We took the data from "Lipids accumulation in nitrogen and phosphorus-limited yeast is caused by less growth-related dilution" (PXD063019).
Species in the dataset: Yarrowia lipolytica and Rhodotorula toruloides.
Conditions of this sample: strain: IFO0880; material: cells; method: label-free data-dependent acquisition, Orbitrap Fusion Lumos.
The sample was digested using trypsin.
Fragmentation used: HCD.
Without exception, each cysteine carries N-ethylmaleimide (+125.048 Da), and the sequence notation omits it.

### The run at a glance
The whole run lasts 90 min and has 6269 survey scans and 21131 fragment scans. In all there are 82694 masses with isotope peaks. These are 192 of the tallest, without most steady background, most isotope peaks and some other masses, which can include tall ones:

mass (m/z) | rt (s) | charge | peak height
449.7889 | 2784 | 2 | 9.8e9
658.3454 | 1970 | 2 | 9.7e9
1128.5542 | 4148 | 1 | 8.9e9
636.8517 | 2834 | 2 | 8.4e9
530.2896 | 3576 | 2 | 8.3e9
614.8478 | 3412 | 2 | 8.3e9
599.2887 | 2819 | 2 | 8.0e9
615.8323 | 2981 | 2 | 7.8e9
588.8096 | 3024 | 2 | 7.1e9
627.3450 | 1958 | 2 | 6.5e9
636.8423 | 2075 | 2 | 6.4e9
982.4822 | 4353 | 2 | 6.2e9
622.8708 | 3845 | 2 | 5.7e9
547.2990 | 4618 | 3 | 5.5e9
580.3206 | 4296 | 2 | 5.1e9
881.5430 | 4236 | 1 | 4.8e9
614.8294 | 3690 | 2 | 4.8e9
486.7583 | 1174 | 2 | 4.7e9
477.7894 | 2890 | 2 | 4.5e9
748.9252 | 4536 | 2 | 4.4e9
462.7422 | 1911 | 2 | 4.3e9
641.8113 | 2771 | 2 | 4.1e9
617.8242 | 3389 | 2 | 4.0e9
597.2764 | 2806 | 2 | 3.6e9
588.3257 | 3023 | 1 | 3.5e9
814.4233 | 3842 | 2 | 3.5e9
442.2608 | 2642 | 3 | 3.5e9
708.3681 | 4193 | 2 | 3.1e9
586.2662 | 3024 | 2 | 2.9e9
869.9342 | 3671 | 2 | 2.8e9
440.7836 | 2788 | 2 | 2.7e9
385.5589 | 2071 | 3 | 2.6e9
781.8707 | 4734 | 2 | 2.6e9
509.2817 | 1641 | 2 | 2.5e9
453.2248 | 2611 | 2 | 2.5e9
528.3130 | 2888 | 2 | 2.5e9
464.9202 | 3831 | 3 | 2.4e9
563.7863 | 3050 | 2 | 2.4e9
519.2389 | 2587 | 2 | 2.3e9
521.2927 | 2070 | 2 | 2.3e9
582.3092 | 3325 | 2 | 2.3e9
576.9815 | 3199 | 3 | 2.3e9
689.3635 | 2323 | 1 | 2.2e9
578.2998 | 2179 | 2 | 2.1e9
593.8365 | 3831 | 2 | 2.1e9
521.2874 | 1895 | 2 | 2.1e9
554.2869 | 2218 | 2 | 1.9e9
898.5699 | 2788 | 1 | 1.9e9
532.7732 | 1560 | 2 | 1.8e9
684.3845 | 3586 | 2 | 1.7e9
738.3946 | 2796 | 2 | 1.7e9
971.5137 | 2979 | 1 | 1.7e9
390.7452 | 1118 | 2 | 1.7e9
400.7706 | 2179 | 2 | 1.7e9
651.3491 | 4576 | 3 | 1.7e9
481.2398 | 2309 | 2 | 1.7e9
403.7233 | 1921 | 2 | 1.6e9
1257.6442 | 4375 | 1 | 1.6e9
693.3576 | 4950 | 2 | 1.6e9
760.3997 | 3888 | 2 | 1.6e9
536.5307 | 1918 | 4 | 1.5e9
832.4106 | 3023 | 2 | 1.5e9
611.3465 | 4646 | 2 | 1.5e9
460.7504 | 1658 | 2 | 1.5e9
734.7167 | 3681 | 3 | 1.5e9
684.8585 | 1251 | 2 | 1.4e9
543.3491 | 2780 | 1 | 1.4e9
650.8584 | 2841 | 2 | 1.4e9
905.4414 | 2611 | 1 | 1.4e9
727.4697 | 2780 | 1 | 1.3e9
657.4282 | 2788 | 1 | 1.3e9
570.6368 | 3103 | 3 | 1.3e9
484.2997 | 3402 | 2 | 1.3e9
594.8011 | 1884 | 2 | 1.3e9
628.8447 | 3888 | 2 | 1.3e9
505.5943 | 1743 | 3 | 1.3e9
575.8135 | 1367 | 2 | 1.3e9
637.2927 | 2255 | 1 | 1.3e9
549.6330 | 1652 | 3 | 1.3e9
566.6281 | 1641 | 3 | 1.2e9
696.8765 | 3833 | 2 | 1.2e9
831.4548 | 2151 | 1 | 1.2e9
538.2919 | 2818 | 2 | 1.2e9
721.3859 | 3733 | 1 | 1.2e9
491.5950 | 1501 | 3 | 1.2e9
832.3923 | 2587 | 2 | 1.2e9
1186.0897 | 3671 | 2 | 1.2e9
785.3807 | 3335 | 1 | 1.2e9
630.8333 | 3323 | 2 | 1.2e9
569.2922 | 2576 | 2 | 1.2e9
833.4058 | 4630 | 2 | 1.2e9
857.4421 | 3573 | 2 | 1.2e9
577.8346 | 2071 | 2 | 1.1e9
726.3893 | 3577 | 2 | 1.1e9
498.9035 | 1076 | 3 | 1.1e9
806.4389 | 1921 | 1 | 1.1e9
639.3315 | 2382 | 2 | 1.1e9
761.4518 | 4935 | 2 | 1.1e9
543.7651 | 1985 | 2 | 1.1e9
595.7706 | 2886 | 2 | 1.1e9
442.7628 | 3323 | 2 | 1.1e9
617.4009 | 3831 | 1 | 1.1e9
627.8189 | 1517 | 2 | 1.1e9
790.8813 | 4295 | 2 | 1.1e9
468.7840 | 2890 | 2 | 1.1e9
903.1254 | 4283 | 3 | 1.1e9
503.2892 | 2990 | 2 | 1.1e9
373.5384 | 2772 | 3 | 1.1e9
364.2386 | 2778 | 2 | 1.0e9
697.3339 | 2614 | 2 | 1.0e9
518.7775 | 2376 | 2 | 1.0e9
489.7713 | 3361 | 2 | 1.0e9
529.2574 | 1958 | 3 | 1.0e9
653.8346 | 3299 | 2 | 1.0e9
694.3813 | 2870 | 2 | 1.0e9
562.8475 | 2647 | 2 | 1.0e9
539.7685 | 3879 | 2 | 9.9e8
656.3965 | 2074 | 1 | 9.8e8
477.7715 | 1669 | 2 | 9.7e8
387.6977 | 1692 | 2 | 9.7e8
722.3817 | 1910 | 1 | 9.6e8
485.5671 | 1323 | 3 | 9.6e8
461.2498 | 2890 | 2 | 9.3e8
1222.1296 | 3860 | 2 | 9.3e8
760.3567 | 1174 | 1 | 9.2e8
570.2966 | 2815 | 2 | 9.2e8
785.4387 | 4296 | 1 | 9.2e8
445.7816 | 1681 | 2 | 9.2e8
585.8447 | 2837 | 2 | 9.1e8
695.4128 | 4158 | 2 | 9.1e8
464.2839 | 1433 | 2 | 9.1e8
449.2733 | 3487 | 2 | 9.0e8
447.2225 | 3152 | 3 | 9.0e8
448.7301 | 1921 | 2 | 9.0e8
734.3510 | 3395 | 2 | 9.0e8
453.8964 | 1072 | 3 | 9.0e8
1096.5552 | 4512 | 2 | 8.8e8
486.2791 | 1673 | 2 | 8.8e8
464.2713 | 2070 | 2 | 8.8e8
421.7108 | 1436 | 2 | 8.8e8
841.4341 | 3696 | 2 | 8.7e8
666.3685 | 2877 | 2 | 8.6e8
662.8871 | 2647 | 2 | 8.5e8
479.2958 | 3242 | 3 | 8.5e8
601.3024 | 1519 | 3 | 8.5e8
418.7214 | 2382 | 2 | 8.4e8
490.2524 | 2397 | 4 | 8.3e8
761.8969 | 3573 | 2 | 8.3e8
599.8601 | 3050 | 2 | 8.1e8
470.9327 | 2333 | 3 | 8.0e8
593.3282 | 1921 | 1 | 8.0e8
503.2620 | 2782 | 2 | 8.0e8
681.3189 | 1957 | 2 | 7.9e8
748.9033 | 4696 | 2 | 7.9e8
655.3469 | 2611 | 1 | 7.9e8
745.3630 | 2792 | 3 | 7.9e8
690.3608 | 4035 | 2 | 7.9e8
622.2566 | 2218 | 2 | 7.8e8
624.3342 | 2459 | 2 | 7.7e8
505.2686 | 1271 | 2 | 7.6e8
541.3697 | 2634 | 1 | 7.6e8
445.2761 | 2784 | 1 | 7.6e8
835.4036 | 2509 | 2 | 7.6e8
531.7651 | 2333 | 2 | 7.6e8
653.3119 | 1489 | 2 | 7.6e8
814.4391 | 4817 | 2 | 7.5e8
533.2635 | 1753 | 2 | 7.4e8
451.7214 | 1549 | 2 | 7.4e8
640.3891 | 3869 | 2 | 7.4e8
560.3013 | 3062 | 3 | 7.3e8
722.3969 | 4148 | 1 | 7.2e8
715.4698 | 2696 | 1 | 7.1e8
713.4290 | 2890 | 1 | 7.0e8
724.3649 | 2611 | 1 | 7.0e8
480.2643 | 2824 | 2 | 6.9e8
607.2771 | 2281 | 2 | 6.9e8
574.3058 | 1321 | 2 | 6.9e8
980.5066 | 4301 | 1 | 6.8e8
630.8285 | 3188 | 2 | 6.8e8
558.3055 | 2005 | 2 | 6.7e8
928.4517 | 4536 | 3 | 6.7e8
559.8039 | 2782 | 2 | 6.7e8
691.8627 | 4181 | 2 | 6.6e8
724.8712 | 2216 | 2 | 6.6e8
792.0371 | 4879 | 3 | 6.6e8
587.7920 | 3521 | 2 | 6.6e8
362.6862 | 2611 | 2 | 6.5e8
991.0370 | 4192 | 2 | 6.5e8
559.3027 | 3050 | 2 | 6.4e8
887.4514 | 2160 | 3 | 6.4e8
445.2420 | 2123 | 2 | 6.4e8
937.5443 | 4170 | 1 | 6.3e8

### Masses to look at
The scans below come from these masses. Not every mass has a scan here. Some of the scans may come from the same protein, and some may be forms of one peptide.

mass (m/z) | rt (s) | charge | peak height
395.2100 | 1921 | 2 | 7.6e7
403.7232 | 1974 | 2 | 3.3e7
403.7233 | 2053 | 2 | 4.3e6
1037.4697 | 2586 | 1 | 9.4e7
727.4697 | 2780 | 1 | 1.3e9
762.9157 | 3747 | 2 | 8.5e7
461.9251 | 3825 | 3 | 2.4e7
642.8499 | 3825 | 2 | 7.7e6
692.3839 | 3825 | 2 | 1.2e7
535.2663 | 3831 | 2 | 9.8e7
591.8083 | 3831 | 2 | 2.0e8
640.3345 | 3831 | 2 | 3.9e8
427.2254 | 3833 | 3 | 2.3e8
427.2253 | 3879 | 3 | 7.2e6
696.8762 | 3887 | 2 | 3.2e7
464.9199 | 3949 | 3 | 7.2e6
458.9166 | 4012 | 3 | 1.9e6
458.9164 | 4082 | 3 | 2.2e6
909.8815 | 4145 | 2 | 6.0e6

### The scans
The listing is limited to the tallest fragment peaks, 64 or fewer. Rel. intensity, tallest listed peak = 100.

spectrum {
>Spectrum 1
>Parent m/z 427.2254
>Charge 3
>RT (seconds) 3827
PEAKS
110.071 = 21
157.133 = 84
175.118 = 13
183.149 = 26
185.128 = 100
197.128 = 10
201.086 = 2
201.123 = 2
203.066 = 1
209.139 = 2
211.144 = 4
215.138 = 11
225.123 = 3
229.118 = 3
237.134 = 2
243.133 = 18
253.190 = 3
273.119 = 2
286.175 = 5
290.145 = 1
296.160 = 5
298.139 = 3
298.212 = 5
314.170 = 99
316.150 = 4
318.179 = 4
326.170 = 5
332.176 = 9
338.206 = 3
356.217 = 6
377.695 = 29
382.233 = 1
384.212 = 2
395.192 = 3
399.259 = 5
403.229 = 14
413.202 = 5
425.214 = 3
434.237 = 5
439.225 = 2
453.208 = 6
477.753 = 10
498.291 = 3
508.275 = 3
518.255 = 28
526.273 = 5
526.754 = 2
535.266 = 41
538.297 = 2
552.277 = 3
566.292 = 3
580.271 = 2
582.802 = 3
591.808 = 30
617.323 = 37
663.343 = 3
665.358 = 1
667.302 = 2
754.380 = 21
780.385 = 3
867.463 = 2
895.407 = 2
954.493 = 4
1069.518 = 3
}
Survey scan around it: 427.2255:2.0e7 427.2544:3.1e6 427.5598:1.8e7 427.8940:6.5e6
Top hit: PIDSLHVDLDR - 99%
Source protein: 5-methyltetrahydropteroyltriglutamate--homocysteine S-methyltransferase (AAT19DRAFT_9825, A0A2T0A131)
What each peak is: 175.12: y1, 290.15: y2, 403.23: y3, 518.26: y4, 617.32: y5, 754.38: y6, 377.70: y6++, 867.46: y7, 434.24: y7++, 954.49: y8, 477.75: y8++, 1069.52: y9, 535.27: y9++, 591.81: y10++, 211.14: b2, 326.17: b3, 413.20: b4, 663.34: b6, 332.18: b6++, 439.23: b8++, 273.12: y2-NH3, 526.75: y9-NH3++, 582.80: y10-H2O++, 395.19: b4-H2O, 508.28: b5-H2O, 183.15: a2, 201.12: internal SL, 203.07: internal DS, 209.14: internal HV-CO, 229.12: internal ID, 237.13: internal HV, 298.14: internal IDS-H2O, 316.15: internal IDS, 453.21: internal DSLH, 110.07: imm. H

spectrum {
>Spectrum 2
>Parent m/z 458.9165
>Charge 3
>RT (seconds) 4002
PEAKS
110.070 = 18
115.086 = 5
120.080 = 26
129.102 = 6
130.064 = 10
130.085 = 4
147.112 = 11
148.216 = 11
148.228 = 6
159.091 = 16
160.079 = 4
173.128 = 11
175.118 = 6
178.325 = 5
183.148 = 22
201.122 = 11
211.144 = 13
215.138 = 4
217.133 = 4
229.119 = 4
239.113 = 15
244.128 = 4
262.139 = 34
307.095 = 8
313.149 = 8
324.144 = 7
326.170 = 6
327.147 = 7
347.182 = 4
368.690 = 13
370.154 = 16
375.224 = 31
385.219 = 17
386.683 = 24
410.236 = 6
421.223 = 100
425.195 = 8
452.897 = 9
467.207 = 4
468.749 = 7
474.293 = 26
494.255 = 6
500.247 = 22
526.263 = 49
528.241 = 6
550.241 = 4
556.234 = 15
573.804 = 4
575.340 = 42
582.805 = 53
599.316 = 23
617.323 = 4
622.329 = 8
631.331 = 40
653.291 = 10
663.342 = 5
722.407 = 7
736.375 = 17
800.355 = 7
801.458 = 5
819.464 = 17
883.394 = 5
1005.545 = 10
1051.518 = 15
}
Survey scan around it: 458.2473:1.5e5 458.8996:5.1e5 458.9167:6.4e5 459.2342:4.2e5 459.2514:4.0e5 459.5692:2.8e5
Relative to scan 1, this peptide measures about 95.07 Da heavier. Recurring here: scan 1's y1. Moved by the same mass, divided by the ion's charge: that scan's y2 to 385.22 (y3 here), y9++ to 582.81 (y10++ here).
Top hit: LPIDSLHVDLD(-h2o)R - 85%; else something unlisted - 15%
Source protein: 5-methyltetrahydropteroyltriglutamate--homocysteine S-methyltransferase (AAT19DRAFT_9825, A0A2T0A131)
What each peak is: 175.12: y1, 385.22: y3, 500.25: y4, 599.32: y5, 736.38: y6, 368.69: y6++, 468.75: y8++, 1051.52: y9, 526.26: y9++, 582.81: y10++, 631.33: y11++, 421.22: y11+++, 211.14: b2, 573.80: y10-H2O++, 622.33: y11-H2O++, 183.15: a2, 326.17: internal PID, 663.34: internal PIDSLH, 110.07: imm. H

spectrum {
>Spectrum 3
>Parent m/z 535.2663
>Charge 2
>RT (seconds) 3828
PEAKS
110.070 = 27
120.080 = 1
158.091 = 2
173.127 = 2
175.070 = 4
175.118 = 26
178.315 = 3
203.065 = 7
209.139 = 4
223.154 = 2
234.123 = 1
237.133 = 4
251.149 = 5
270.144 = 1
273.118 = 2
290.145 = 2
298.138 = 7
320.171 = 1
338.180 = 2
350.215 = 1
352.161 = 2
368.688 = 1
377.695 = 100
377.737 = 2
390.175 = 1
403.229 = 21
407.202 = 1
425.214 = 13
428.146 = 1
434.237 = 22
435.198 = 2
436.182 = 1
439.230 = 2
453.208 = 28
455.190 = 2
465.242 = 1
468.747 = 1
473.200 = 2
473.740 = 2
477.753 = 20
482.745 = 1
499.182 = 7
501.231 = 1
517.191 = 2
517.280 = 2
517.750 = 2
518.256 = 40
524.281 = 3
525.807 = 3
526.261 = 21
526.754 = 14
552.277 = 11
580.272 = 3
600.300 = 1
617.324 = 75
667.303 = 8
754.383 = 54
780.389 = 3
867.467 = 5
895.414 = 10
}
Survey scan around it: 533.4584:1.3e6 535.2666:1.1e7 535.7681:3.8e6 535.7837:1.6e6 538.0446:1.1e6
Against scan 1, this peptide measures about 210.14 Da lighter. The two peak together, so the shorter may have broken off the longer in the ion source. Recurring here: scan 1's y3, y4, y5, y6, y6++, y7, y7++ and y8++. Moved by the same mass: scan 1's b4 to 203.07 (b2 here), b6 to 453.21 (b4 here).
Top hit: DSLHVDLDR - 99%
Source protein: 5-methyltetrahydropteroyltriglutamate--homocysteine S-methyltransferase (AAT19DRAFT_9825, A0A2T0A131)
What each peak is: 175.12: y1, 290.15: y2, 403.23: y3, 518.26: y4, 617.32: y5, 754.38: y6, 377.70: y6++, 867.47: y7, 434.24: y7++, 477.75: y8++, 203.07: b2, 453.21: b4, 552.28: b5, 667.30: b6, 780.39: b7, 895.41: b8, 158.09: y1-NH3, 273.12: y2-NH3, 501.23: y4-NH3, 600.30: y5-NH3, 368.69: y6-H2O++, 468.75: y8-H2O++, 298.14: b3-H2O, 435.20: b4-H2O, 175.07: a2, 425.21: a4, 524.28: a5, 526.26: precursor-H2O++, 526.75: precursor-NH3++, 209.14: internal HV-CO, 223.15: internal LH-CO, 237.13: internal HV, 251.15: internal LH, 320.17: internal SLH-H2O, 338.18: internal SLH, 350.22: internal LHV, 352.16: internal HVD, 465.24: internal LHVD, 110.07: imm. H

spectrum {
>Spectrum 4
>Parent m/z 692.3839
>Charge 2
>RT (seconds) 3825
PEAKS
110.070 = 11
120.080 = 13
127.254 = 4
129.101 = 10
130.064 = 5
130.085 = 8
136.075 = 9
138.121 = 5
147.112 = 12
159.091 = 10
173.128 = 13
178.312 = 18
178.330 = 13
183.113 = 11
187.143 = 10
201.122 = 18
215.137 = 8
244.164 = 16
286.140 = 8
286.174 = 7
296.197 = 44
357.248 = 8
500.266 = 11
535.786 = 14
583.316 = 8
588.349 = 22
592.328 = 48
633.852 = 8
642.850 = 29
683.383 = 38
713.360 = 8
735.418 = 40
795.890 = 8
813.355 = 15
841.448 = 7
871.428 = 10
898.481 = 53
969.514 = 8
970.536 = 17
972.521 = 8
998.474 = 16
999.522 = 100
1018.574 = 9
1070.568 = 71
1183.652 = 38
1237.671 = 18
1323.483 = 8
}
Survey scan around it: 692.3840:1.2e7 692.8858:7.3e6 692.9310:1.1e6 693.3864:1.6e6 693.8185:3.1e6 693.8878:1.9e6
Top hit: VTLATYFGRLDK - 99%
Source protein: 5-methyltetrahydropteroyltriglutamate--homocysteine S-methyltransferase (AAT19DRAFT_9825, A0A2T0A131)
What each peak is: 147.11: y1, 588.35: y5, 735.42: y6, 898.48: y7, 999.52: y8, 500.27: y8++, 1070.57: y9, 535.79: y9++, 1183.65: y10, 592.33: y10++, 642.85: y11++, 201.12: b2, 1237.67: b11, 129.10: y1-H2O, 130.09: y1-NH3, 583.32: y10-H2O++, 633.85: y11-H2O++, 183.11: b2-H2O, 296.20: b3-H2O, 173.13: a2, 683.38: precursor-H2O++, 120.08: imm. F, 136.08: imm. Y

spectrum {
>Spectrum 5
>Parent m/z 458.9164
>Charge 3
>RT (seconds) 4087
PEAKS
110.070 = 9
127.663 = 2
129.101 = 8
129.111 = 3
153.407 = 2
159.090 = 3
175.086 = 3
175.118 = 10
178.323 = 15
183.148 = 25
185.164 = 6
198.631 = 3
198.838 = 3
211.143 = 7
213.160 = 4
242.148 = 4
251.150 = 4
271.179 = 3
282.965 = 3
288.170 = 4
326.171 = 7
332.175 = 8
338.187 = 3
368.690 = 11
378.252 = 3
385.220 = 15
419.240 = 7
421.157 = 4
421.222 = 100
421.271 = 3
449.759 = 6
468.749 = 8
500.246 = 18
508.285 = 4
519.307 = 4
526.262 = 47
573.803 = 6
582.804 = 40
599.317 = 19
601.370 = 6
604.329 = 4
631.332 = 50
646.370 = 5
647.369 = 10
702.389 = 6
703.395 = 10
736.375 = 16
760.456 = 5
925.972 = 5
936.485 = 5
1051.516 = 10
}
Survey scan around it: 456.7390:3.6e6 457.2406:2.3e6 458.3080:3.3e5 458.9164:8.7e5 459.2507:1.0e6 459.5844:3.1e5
The same precursor as scan 2. Recurring here: that scan's y6, y6++, y8++, y9, y9++, y10++, y11++ and y11+++.
Top hit: LPIDSLHVDLD(-h2o)R - 85%; else something unlisted - 15%
Source protein: 5-methyltetrahydropteroyltriglutamate--homocysteine S-methyltransferase (AAT19DRAFT_9825, A0A2T0A131)
What each peak is: 175.12: y1, 385.22: y3, 500.25: y4, 599.32: y5, 736.38: y6, 368.69: y6++, 936.49: y8, 468.75: y8++, 1051.52: y9, 526.26: y9++, 582.80: y10++, 631.33: y11++, 421.22: y11+++, 211.14: b2, 573.80: y10-H2O++, 183.15: a2, 251.15: internal LH, 326.17: internal PID, 110.07: imm. H

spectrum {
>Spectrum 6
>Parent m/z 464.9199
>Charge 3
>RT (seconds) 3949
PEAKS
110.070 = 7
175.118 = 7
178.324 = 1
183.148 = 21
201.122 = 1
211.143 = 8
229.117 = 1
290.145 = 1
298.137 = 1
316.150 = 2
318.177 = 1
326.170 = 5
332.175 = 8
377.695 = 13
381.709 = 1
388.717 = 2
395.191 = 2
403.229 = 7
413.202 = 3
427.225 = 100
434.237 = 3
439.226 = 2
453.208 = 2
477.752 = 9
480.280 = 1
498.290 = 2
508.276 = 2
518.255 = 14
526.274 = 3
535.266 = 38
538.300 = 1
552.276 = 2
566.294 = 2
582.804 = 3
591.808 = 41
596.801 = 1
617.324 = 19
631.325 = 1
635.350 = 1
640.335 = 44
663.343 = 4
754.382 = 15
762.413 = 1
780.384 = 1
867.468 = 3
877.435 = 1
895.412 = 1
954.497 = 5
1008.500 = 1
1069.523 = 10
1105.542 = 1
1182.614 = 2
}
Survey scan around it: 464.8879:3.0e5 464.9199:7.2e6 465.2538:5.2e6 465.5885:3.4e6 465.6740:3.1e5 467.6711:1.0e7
Against scan 2, this peptide measures about 18.01 Da heavier. Recurring here: that scan's b2 and y1. Moved by the same mass, divided by the ion's charge: that scan's y3 to 403.23, y4 to 518.26, y5 to 617.32, y6 to 754.38, y6++ to 377.70.
Top hit: LPIDSLHVDLDR - 99%
Source protein: 5-methyltetrahydropteroyltriglutamate--homocysteine S-methyltransferase (AAT19DRAFT_9825, A0A2T0A131)
What each peak is: 175.12: y1, 290.15: y2, 403.23: y3, 518.26: y4, 617.32: y5, 754.38: y6, 377.70: y6++, 867.47: y7, 434.24: y7++, 954.50: y8, 477.75: y8++, 1069.52: y9, 535.27: y9++, 1182.61: y10, 591.81: y10++, 640.34: y11++, 427.23: y11+++, 211.14: b2, 388.72: b7++, 582.80: y10-H2O++, 631.33: y11-H2O++, 508.28: b5-H2O, 183.15: a2, 201.12: internal SL, 229.12: internal ID, 298.14: internal IDS-H2O, 316.15: internal IDS, 326.17: internal PID, 413.20: internal PIDS, 453.21: internal DSLH, 663.34: internal PIDSLH, 110.07: imm. H

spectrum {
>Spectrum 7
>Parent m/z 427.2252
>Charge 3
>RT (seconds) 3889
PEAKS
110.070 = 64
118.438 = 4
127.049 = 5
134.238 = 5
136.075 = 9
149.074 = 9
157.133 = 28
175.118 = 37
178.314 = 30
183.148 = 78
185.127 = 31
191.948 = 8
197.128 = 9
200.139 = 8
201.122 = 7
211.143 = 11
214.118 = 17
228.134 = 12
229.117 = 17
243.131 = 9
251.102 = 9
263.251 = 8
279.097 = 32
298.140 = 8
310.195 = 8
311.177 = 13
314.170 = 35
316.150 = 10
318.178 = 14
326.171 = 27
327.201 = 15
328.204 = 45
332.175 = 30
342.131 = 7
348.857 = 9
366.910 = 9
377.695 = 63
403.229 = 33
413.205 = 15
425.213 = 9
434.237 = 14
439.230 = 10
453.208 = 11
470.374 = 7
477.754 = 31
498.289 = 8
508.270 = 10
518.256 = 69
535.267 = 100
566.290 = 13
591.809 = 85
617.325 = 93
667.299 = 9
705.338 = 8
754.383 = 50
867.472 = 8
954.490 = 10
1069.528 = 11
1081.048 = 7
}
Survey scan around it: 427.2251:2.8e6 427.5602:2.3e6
The same precursor as scan 1. Recurring here: scan 1's y6++, y7, y7++, y8, y8++, y9, y9++ and y10++.
Top hit: PIDSLHVDLDR - 99%
Source protein: 5-methyltetrahydropteroyltriglutamate--homocysteine S-methyltransferase (AAT19DRAFT_9825, A0A2T0A131)
What each peak is: 175.12: y1, 403.23: y3, 518.26: y4, 617.33: y5, 754.38: y6, 377.70: y6++, 867.47: y7, 434.24: y7++, 954.49: y8, 477.75: y8++, 1069.53: y9, 535.27: y9++, 591.81: y10++, 211.14: b2, 326.17: b3, 413.21: b4, 332.18: b6++, 439.23: b8++, 508.27: b5-H2O, 183.15: a2, 201.12: internal SL, 229.12: internal ID, 298.14: internal IDS-H2O, 316.15: internal IDS, 453.21: internal DSLH, 110.07: imm. H

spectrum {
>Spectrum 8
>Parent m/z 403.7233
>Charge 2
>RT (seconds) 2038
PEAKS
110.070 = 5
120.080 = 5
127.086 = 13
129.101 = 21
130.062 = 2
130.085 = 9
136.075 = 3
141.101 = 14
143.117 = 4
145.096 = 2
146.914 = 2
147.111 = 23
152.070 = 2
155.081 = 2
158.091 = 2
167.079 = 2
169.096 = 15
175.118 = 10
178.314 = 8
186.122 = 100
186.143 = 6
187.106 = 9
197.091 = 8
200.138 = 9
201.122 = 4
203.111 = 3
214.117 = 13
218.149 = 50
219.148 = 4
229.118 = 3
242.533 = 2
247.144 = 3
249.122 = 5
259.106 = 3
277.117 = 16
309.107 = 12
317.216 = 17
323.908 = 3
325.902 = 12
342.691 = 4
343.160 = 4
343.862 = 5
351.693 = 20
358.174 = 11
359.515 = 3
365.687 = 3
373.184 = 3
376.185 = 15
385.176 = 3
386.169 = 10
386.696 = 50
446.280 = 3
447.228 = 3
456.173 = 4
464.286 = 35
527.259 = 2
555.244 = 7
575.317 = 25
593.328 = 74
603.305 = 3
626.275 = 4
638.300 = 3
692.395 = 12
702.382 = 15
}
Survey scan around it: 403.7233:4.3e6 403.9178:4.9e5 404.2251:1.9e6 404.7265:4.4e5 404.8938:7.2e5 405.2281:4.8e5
Top hit: NVEFVAK - 99%
Source protein: 5-methyltetrahydropteroyltriglutamate--homocysteine S-methyltransferase (AAT19DRAFT_9825, A0A2T0A131)
What each peak is: 147.11: y1, 218.15: y2, 317.22: y3, 464.29: y4, 593.33: y5, 692.40: y6, 214.12: b2, 343.16: b3, 129.10: y1-H2O, 130.09: y1-NH3, 200.14: y2-H2O, 201.12: y2-NH3, 575.32: y5-H2O, 197.09: b2-NH3, 186.12: a2, 219.15: internal FV-CO, 229.12: internal VE, 247.14: internal FV, 249.12: internal EF-CO, 259.11: internal EF-H2O, 277.12: internal EF, 358.17: internal VEF-H2O, 376.19: internal VEF, 120.08: imm. F

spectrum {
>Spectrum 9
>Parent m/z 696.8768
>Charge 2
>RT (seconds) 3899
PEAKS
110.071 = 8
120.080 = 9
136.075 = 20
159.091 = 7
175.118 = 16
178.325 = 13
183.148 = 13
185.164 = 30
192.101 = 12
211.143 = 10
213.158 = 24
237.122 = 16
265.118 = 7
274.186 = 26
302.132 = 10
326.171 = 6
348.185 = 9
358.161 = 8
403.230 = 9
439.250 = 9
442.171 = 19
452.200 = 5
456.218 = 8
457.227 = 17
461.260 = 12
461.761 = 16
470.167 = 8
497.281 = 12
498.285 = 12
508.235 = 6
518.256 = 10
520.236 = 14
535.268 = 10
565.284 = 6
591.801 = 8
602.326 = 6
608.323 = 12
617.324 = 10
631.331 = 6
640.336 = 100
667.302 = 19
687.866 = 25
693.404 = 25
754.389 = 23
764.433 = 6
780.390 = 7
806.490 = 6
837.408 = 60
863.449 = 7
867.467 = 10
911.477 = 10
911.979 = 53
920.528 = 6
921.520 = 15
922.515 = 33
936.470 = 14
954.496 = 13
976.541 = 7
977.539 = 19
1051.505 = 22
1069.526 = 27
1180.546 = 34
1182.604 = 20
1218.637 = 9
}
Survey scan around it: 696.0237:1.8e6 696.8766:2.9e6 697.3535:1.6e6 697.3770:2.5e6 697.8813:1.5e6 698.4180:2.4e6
Same neutral mass as scan 6, in a different charge state. Shared peaks include that scan's y6, y7, y8, y9, y9++, y10, y10++ and y11++.
Top hit: LPIDSLHVDLDR - 99%
Source protein: 5-methyltetrahydropteroyltriglutamate--homocysteine S-methyltransferase (AAT19DRAFT_9825, A0A2T0A131)
What each peak is: 175.12: y1, 403.23: y3, 518.26: y4, 617.32: y5, 754.39: y6, 867.47: y7, 954.50: y8, 1069.53: y9, 535.27: y9++, 1182.60: y10, 591.80: y10++, 640.34: y11++, 211.14: b2, 439.25: b4, 1218.64: b11, 1051.51: y9-H2O, 631.33: y11-H2O++, 183.15: a2, 687.87: precursor-H2O++, 326.17: internal PID, 110.07: imm. H

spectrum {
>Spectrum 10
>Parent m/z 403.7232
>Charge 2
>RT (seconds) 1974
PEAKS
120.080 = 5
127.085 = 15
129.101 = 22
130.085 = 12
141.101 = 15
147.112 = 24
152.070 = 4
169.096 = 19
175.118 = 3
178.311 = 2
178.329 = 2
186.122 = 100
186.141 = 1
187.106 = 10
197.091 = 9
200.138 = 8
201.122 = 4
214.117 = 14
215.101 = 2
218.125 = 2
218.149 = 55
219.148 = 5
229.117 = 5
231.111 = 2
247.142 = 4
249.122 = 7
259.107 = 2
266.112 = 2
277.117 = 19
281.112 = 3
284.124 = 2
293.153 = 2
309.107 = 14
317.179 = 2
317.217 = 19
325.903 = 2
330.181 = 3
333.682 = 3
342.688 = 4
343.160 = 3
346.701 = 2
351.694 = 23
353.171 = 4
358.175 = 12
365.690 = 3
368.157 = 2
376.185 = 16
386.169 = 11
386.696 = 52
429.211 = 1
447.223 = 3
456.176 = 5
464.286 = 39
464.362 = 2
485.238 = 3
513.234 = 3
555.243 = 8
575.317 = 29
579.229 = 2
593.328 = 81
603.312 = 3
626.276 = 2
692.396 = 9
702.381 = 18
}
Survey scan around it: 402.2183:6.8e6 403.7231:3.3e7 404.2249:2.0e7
Same precursor as scan 8. The peaks in common include that scan's b2, b3, y1, y2, y3, y4, y5 and y6.
Top hit: NVEFVAK - 99%
Source protein: 5-methyltetrahydropteroyltriglutamate--homocysteine S-methyltransferase (AAT19DRAFT_9825, A0A2T0A131)
What each peak is: 147.11: y1, 218.15: y2, 317.22: y3, 464.29: y4, 593.33: y5, 692.40: y6, 346.70: y6++, 214.12: b2, 343.16: b3, 129.10: y1-H2O, 130.09: y1-NH3, 200.14: y2-H2O, 201.12: y2-NH3, 575.32: y5-H2O, 197.09: b2-NH3, 186.12: a2, 219.15: internal FV-CO, 229.12: internal VE, 247.14: internal FV, 249.12: internal EF-CO, 259.11: internal EF-H2O, 277.12: internal EF, 358.18: internal VEF-H2O, 376.19: internal VEF, 447.22: internal EFVA, 120.08: imm. F

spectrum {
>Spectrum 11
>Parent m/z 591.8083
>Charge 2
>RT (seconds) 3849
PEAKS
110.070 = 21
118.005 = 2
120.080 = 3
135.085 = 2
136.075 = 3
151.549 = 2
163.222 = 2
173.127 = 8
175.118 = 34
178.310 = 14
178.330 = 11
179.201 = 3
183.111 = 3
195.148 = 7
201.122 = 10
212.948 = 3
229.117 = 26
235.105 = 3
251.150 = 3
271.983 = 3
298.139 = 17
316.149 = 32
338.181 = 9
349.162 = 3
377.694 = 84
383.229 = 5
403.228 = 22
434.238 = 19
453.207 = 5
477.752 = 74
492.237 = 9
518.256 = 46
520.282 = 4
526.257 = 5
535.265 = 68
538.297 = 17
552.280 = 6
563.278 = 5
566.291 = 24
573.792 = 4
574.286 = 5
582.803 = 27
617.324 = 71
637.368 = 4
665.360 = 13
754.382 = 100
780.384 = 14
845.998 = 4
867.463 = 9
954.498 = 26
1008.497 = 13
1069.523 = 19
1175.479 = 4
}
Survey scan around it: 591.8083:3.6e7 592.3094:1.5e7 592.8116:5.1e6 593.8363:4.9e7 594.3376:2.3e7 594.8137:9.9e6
Relative to scan 7, this peptide measures about 97.05 Da lighter. The peaks in common include that scan's y6, y6++, y7, y7++, y8, y8++, y9 and y9++. Moved by the same mass: that scan's b3 to 229.12 (b2 here), b4 to 316.15 (b3 here).
Top hit: IDSLHVDLDR - 99%
Source protein: 5-methyltetrahydropteroyltriglutamate--homocysteine S-methyltransferase (AAT19DRAFT_9825, A0A2T0A131)
What each peak is: 175.12: y1, 403.23: y3, 518.26: y4, 617.32: y5, 754.38: y6, 377.69: y6++, 867.46: y7, 434.24: y7++, 954.50: y8, 477.75: y8++, 1069.52: y9, 535.27: y9++, 229.12: b2, 316.15: b3, 566.29: b5, 665.36: b6, 780.38: b7, 1008.50: b9, 526.26: y9-H2O++, 298.14: b3-H2O, 201.12: a2, 538.30: a5, 637.37: a6, 582.80: precursor-H2O++, 251.15: internal LH, 338.18: internal SLH, 453.21: internal DSLH, 110.07: imm. H

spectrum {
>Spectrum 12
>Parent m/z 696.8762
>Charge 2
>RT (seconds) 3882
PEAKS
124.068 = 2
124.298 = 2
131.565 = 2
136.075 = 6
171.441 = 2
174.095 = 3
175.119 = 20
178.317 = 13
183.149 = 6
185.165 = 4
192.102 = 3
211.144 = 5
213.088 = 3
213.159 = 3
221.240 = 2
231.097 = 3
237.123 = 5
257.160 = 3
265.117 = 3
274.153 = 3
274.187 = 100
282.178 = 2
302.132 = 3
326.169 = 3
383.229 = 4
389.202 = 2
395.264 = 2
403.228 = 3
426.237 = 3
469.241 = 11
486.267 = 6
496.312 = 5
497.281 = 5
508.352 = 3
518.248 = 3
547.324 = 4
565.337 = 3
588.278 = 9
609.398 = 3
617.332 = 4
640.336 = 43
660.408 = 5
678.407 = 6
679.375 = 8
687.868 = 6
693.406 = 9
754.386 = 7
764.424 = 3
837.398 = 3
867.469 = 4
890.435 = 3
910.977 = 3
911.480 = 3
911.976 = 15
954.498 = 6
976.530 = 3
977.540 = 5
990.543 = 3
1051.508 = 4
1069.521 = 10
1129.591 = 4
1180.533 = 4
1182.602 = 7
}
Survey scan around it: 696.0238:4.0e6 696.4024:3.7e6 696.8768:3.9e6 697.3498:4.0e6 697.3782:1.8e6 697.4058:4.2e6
The same neutral mass as scan 6, in a different charge state. Shared peaks include that scan's y4, y5, y6, y7, y8, y9, y10 and y11++.
Top hit: LPIDSLHVDLDR - 99%
Source protein: 5-methyltetrahydropteroyltriglutamate--homocysteine S-methyltransferase (AAT19DRAFT_9825, A0A2T0A131)
What each peak is: 175.12: y1, 403.23: y3, 518.25: y4, 617.33: y5, 754.39: y6, 867.47: y7, 954.50: y8, 1069.52: y9, 1182.60: y10, 640.34: y11++, 211.14: b2, 990.54: b9, 469.24: y8-NH3++, 1051.51: y9-H2O, 183.15: a2, 687.87: precursor-H2O++, 326.17: internal PID

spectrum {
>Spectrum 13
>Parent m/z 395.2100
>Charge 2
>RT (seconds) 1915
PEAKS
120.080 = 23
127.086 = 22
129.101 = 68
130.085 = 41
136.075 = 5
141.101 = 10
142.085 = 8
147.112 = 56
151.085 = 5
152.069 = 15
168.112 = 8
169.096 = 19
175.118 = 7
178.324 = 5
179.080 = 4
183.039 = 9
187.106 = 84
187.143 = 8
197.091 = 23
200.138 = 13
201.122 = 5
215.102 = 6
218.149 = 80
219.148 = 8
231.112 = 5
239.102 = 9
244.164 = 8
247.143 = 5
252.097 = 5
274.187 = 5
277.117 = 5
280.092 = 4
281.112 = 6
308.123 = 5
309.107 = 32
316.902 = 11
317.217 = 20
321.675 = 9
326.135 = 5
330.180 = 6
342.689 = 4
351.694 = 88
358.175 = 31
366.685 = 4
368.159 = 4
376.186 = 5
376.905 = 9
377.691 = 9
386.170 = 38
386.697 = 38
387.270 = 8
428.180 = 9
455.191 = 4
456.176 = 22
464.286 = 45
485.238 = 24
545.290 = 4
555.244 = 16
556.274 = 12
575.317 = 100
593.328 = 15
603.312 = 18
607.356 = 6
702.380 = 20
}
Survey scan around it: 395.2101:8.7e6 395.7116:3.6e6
Compared with scan 10, the neutral mass is about 17.03 Da lighter. Recurring here: scan 10's y1, y2, y3, y4 and y5. Moved by the same mass: scan 10's b2 to 197.09, b3 to 326.14.
Top hit: N(-nh3)VEFVAK - 75%; else something unlisted - 25%
Source protein: 5-methyltetrahydropteroyltriglutamate--homocysteine S-methyltransferase (AAT19DRAFT_9825, A0A2T0A131), if the peptide is right
What each peak is: 147.11: y1, 218.15: y2, 317.22: y3, 464.29: y4, 593.33: y5, 197.09: b2, 326.14: b3, 129.10: y1-H2O, 130.09: y1-NH3, 200.14: y2-H2O, 201.12: y2-NH3, 575.32: y5-H2O, 179.08: b2-H2O, 308.12: b3-H2O, 309.11: b3-NH3, 455.19: b4-H2O, 456.18: b4-NH3, 555.24: b5-NH3, 169.10: a2, 386.70: precursor-NH3++, 219.15: internal FV-CO, 247.14: internal FV, 277.12: internal EF, 358.18: internal VEF-H2O, 376.19: internal VEF, 120.08: imm. F

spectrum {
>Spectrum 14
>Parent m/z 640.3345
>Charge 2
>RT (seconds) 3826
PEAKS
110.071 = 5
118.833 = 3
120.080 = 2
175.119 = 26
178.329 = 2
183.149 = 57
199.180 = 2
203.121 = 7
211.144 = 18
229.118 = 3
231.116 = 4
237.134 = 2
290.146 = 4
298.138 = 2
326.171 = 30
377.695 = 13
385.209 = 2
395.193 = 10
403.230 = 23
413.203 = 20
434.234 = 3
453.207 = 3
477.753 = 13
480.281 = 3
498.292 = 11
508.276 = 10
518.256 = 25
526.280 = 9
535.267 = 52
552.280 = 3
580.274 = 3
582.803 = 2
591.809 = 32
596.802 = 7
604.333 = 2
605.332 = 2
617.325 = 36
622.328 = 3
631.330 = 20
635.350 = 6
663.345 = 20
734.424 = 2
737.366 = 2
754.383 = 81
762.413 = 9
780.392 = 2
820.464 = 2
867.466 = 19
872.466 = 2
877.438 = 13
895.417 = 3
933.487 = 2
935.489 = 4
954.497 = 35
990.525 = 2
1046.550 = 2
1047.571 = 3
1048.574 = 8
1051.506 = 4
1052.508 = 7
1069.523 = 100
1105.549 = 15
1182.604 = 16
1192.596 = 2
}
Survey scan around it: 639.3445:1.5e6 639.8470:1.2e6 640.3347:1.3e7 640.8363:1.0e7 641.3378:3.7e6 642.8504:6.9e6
Same neutral mass as scan 1, in a different charge state and at about the same time. Recurring here: that scan's y6++, y7, y7++, y8, y8++, y9, y9++ and y10++.
Top hit: PIDSLHVDLDR - 99%
Source protein: 5-methyltetrahydropteroyltriglutamate--homocysteine S-methyltransferase (AAT19DRAFT_9825, A0A2T0A131)
What each peak is: 175.12: y1, 290.15: y2, 403.23: y3, 518.26: y4, 617.33: y5, 754.38: y6, 377.70: y6++, 867.47: y7, 434.23: y7++, 954.50: y8, 477.75: y8++, 1069.52: y9, 535.27: y9++, 1182.60: y10, 591.81: y10++, 211.14: b2, 326.17: b3, 413.20: b4, 663.35: b6, 762.41: b7, 877.44: b8, 990.53: b9, 1105.55: b10, 1051.51: y9-H2O, 1052.51: y9-NH3, 582.80: y10-H2O++, 395.19: b4-H2O, 508.28: b5-H2O, 183.15: a2, 385.21: a4, 635.35: a6, 734.42: a7, 631.33: precursor-H2O++, 229.12: internal ID, 237.13: internal HV, 453.21: internal DSLH, 110.07: imm. H

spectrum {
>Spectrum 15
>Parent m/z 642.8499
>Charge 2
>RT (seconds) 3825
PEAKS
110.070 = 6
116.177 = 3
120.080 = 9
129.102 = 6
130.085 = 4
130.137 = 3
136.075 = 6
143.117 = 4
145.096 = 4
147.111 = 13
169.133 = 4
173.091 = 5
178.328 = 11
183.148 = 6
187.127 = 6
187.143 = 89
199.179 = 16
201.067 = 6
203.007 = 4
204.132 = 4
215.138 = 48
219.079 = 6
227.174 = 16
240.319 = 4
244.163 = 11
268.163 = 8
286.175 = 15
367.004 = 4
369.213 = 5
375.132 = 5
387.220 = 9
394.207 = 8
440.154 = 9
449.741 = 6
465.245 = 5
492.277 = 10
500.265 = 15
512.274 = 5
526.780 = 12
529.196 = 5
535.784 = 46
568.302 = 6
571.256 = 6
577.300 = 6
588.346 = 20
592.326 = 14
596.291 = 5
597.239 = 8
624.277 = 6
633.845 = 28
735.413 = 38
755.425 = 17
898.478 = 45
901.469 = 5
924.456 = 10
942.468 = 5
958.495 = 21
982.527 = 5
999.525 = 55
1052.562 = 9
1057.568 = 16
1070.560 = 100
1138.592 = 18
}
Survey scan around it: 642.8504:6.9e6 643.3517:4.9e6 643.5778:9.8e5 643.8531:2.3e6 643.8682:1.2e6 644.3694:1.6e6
Compared with scan 4, this peptide measures about 99.07 Da lighter. The two peak together, so the shorter may have broken off the longer in the ion source. The peaks in common include that scan's y5, y6, y7, y8, y8++, y9, y9++ and y10++. Moved by the same mass: that scan's b11 to 1138.59 (b10 here).
Top hit: TLATYFGRLDK - 99%
Source protein: 5-methyltetrahydropteroyltriglutamate--homocysteine S-methyltransferase (AAT19DRAFT_9825, A0A2T0A131)
What each peak is: 147.11: y1, 588.35: y5, 735.41: y6, 898.48: y7, 449.74: y7++, 999.53: y8, 500.27: y8++, 1070.56: y9, 535.78: y9++, 592.33: y10++, 215.14: b2, 286.18: b3, 387.22: b4, 1138.59: b10, 129.10: y1-H2O, 130.09: y1-NH3, 526.78: y9-H2O++, 268.16: b3-H2O, 369.21: b4-H2O, 187.14: a2, 633.85: precursor-H2O++, 145.10: internal AT-CO, 173.09: internal AT, 120.08: imm. F, 136.08: imm. Y

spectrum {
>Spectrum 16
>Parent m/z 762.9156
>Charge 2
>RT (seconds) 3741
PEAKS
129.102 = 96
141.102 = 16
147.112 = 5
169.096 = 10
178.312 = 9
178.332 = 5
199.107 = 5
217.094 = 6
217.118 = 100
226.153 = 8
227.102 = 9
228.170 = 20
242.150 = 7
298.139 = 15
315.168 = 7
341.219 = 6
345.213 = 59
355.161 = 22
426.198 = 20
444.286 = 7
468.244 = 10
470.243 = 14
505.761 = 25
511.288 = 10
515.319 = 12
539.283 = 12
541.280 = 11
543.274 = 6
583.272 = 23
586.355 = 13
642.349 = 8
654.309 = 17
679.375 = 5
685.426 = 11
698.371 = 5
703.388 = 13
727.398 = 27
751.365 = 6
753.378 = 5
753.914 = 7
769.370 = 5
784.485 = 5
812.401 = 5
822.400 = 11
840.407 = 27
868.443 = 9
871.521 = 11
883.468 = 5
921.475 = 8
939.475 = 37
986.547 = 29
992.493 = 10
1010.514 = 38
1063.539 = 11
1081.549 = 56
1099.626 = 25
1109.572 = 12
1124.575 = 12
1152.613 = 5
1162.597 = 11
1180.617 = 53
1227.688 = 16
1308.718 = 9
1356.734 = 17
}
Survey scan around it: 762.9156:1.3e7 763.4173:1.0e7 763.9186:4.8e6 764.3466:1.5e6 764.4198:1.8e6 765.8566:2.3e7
Top hit: APEQLDSVVAAVKPT - 99%
Source protein: 5-methyltetrahydropteroyltriglutamate--homocysteine S-methyltransferase (AAT19DRAFT_9825, A0A2T0A131)
What each peak is: 217.12: y2, 345.21: y3, 444.29: y4, 515.32: y5, 586.36: y6, 685.43: y7, 784.49: y8, 871.52: y9, 986.55: y10, 1099.63: y11, 1227.69: y12, 1356.73: y13, 727.40: y14++, 169.10: b2, 298.14: b3, 426.20: b4, 539.28: b5, 654.31: b6, 840.41: b8, 939.48: b9, 1010.51: b10, 1081.55: b11, 1180.62: b12, 1308.72: b13, 703.39: b14++, 199.11: y2-H2O, 822.40: b8-H2O, 921.48: b9-H2O, 992.49: b10-H2O, 1063.54: b11-H2O, 1162.60: b12-H2O, 141.10: a2, 511.29: a5, 753.91: precursor-H2O++, 226.15: internal KP, 227.10: internal PE, 228.17: internal VK, 242.15: internal QL, 341.22: internal VVAA, 355.16: internal PEQ, 468.24: internal PEQL, 583.27: internal PEQLD

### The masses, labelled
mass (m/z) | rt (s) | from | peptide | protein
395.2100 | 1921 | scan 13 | N(-nh3)VEFVAK (uncertain) | 5-methyltetrahydropteroyltriglutamate--homocysteine S-methyltransferase (A0A2T0A131), if the peptide is right
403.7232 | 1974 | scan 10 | NVEFVAK | 5-methyltetrahydropteroyltriglutamate--homocysteine S-methyltransferase (A0A2T0A131)
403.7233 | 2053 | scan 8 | NVEFVAK | 5-methyltetrahydropteroyltriglutamate--homocysteine S-methyltransferase (A0A2T0A131)
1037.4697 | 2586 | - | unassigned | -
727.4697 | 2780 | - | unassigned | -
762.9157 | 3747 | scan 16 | APEQLDSVVAAVKPT | 5-methyltetrahydropteroyltriglutamate--homocysteine S-methyltransferase (A0A2T0A131)
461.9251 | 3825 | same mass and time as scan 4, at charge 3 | VTLATYFGRLDK | 5-methyltetrahydropteroyltriglutamate--homocysteine S-methyltransferase (A0A2T0A131)
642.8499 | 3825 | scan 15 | TLATYFGRLDK | 5-methyltetrahydropteroyltriglutamate--homocysteine S-methyltransferase (A0A2T0A131)
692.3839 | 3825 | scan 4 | VTLATYFGRLDK | 5-methyltetrahydropteroyltriglutamate--homocysteine S-methyltransferase (A0A2T0A131)
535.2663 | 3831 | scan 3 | DSLHVDLDR | 5-methyltetrahydropteroyltriglutamate--homocysteine S-methyltransferase (A0A2T0A131)
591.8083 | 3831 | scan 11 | IDSLHVDLDR | 5-methyltetrahydropteroyltriglutamate--homocysteine S-methyltransferase (A0A2T0A131)
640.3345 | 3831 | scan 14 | PIDSLHVDLDR | 5-methyltetrahydropteroyltriglutamate--homocysteine S-methyltransferase (A0A2T0A131)
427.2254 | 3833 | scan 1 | PIDSLHVDLDR | 5-methyltetrahydropteroyltriglutamate--homocysteine S-methyltransferase (A0A2T0A131)
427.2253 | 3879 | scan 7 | PIDSLHVDLDR | 5-methyltetrahydropteroyltriglutamate--homocysteine S-methyltransferase (A0A2T0A131)
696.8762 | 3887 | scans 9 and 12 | LPIDSLHVDLDR | 5-methyltetrahydropteroyltriglutamate--homocysteine S-methyltransferase (A0A2T0A131)
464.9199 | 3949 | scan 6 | LPIDSLHVDLDR | 5-methyltetrahydropteroyltriglutamate--homocysteine S-methyltransferase (A0A2T0A131)
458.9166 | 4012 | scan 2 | LPIDSLHVDLD(-h2o)R | 5-methyltetrahydropteroyltriglutamate--homocysteine S-methyltransferase (A0A2T0A131)
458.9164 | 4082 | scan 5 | LPIDSLHVDLD(-h2o)R | 5-methyltetrahydropteroyltriglutamate--homocysteine S-methyltransferase (A0A2T0A131)
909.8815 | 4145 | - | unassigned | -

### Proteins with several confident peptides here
- Scans 1, 2, 3, 4, 5, 6, 7, 8, 9, 10, 11, 12, 14, 15 and 16: 8 peptides of 5-methyltetrahydropteroyltriglutamate--homocysteine S-methyltransferase (AAT19DRAFT_9825, A0A2T0A131). These scans cover residues 244-289 of its 767 residues. Scan 13 may belong here too.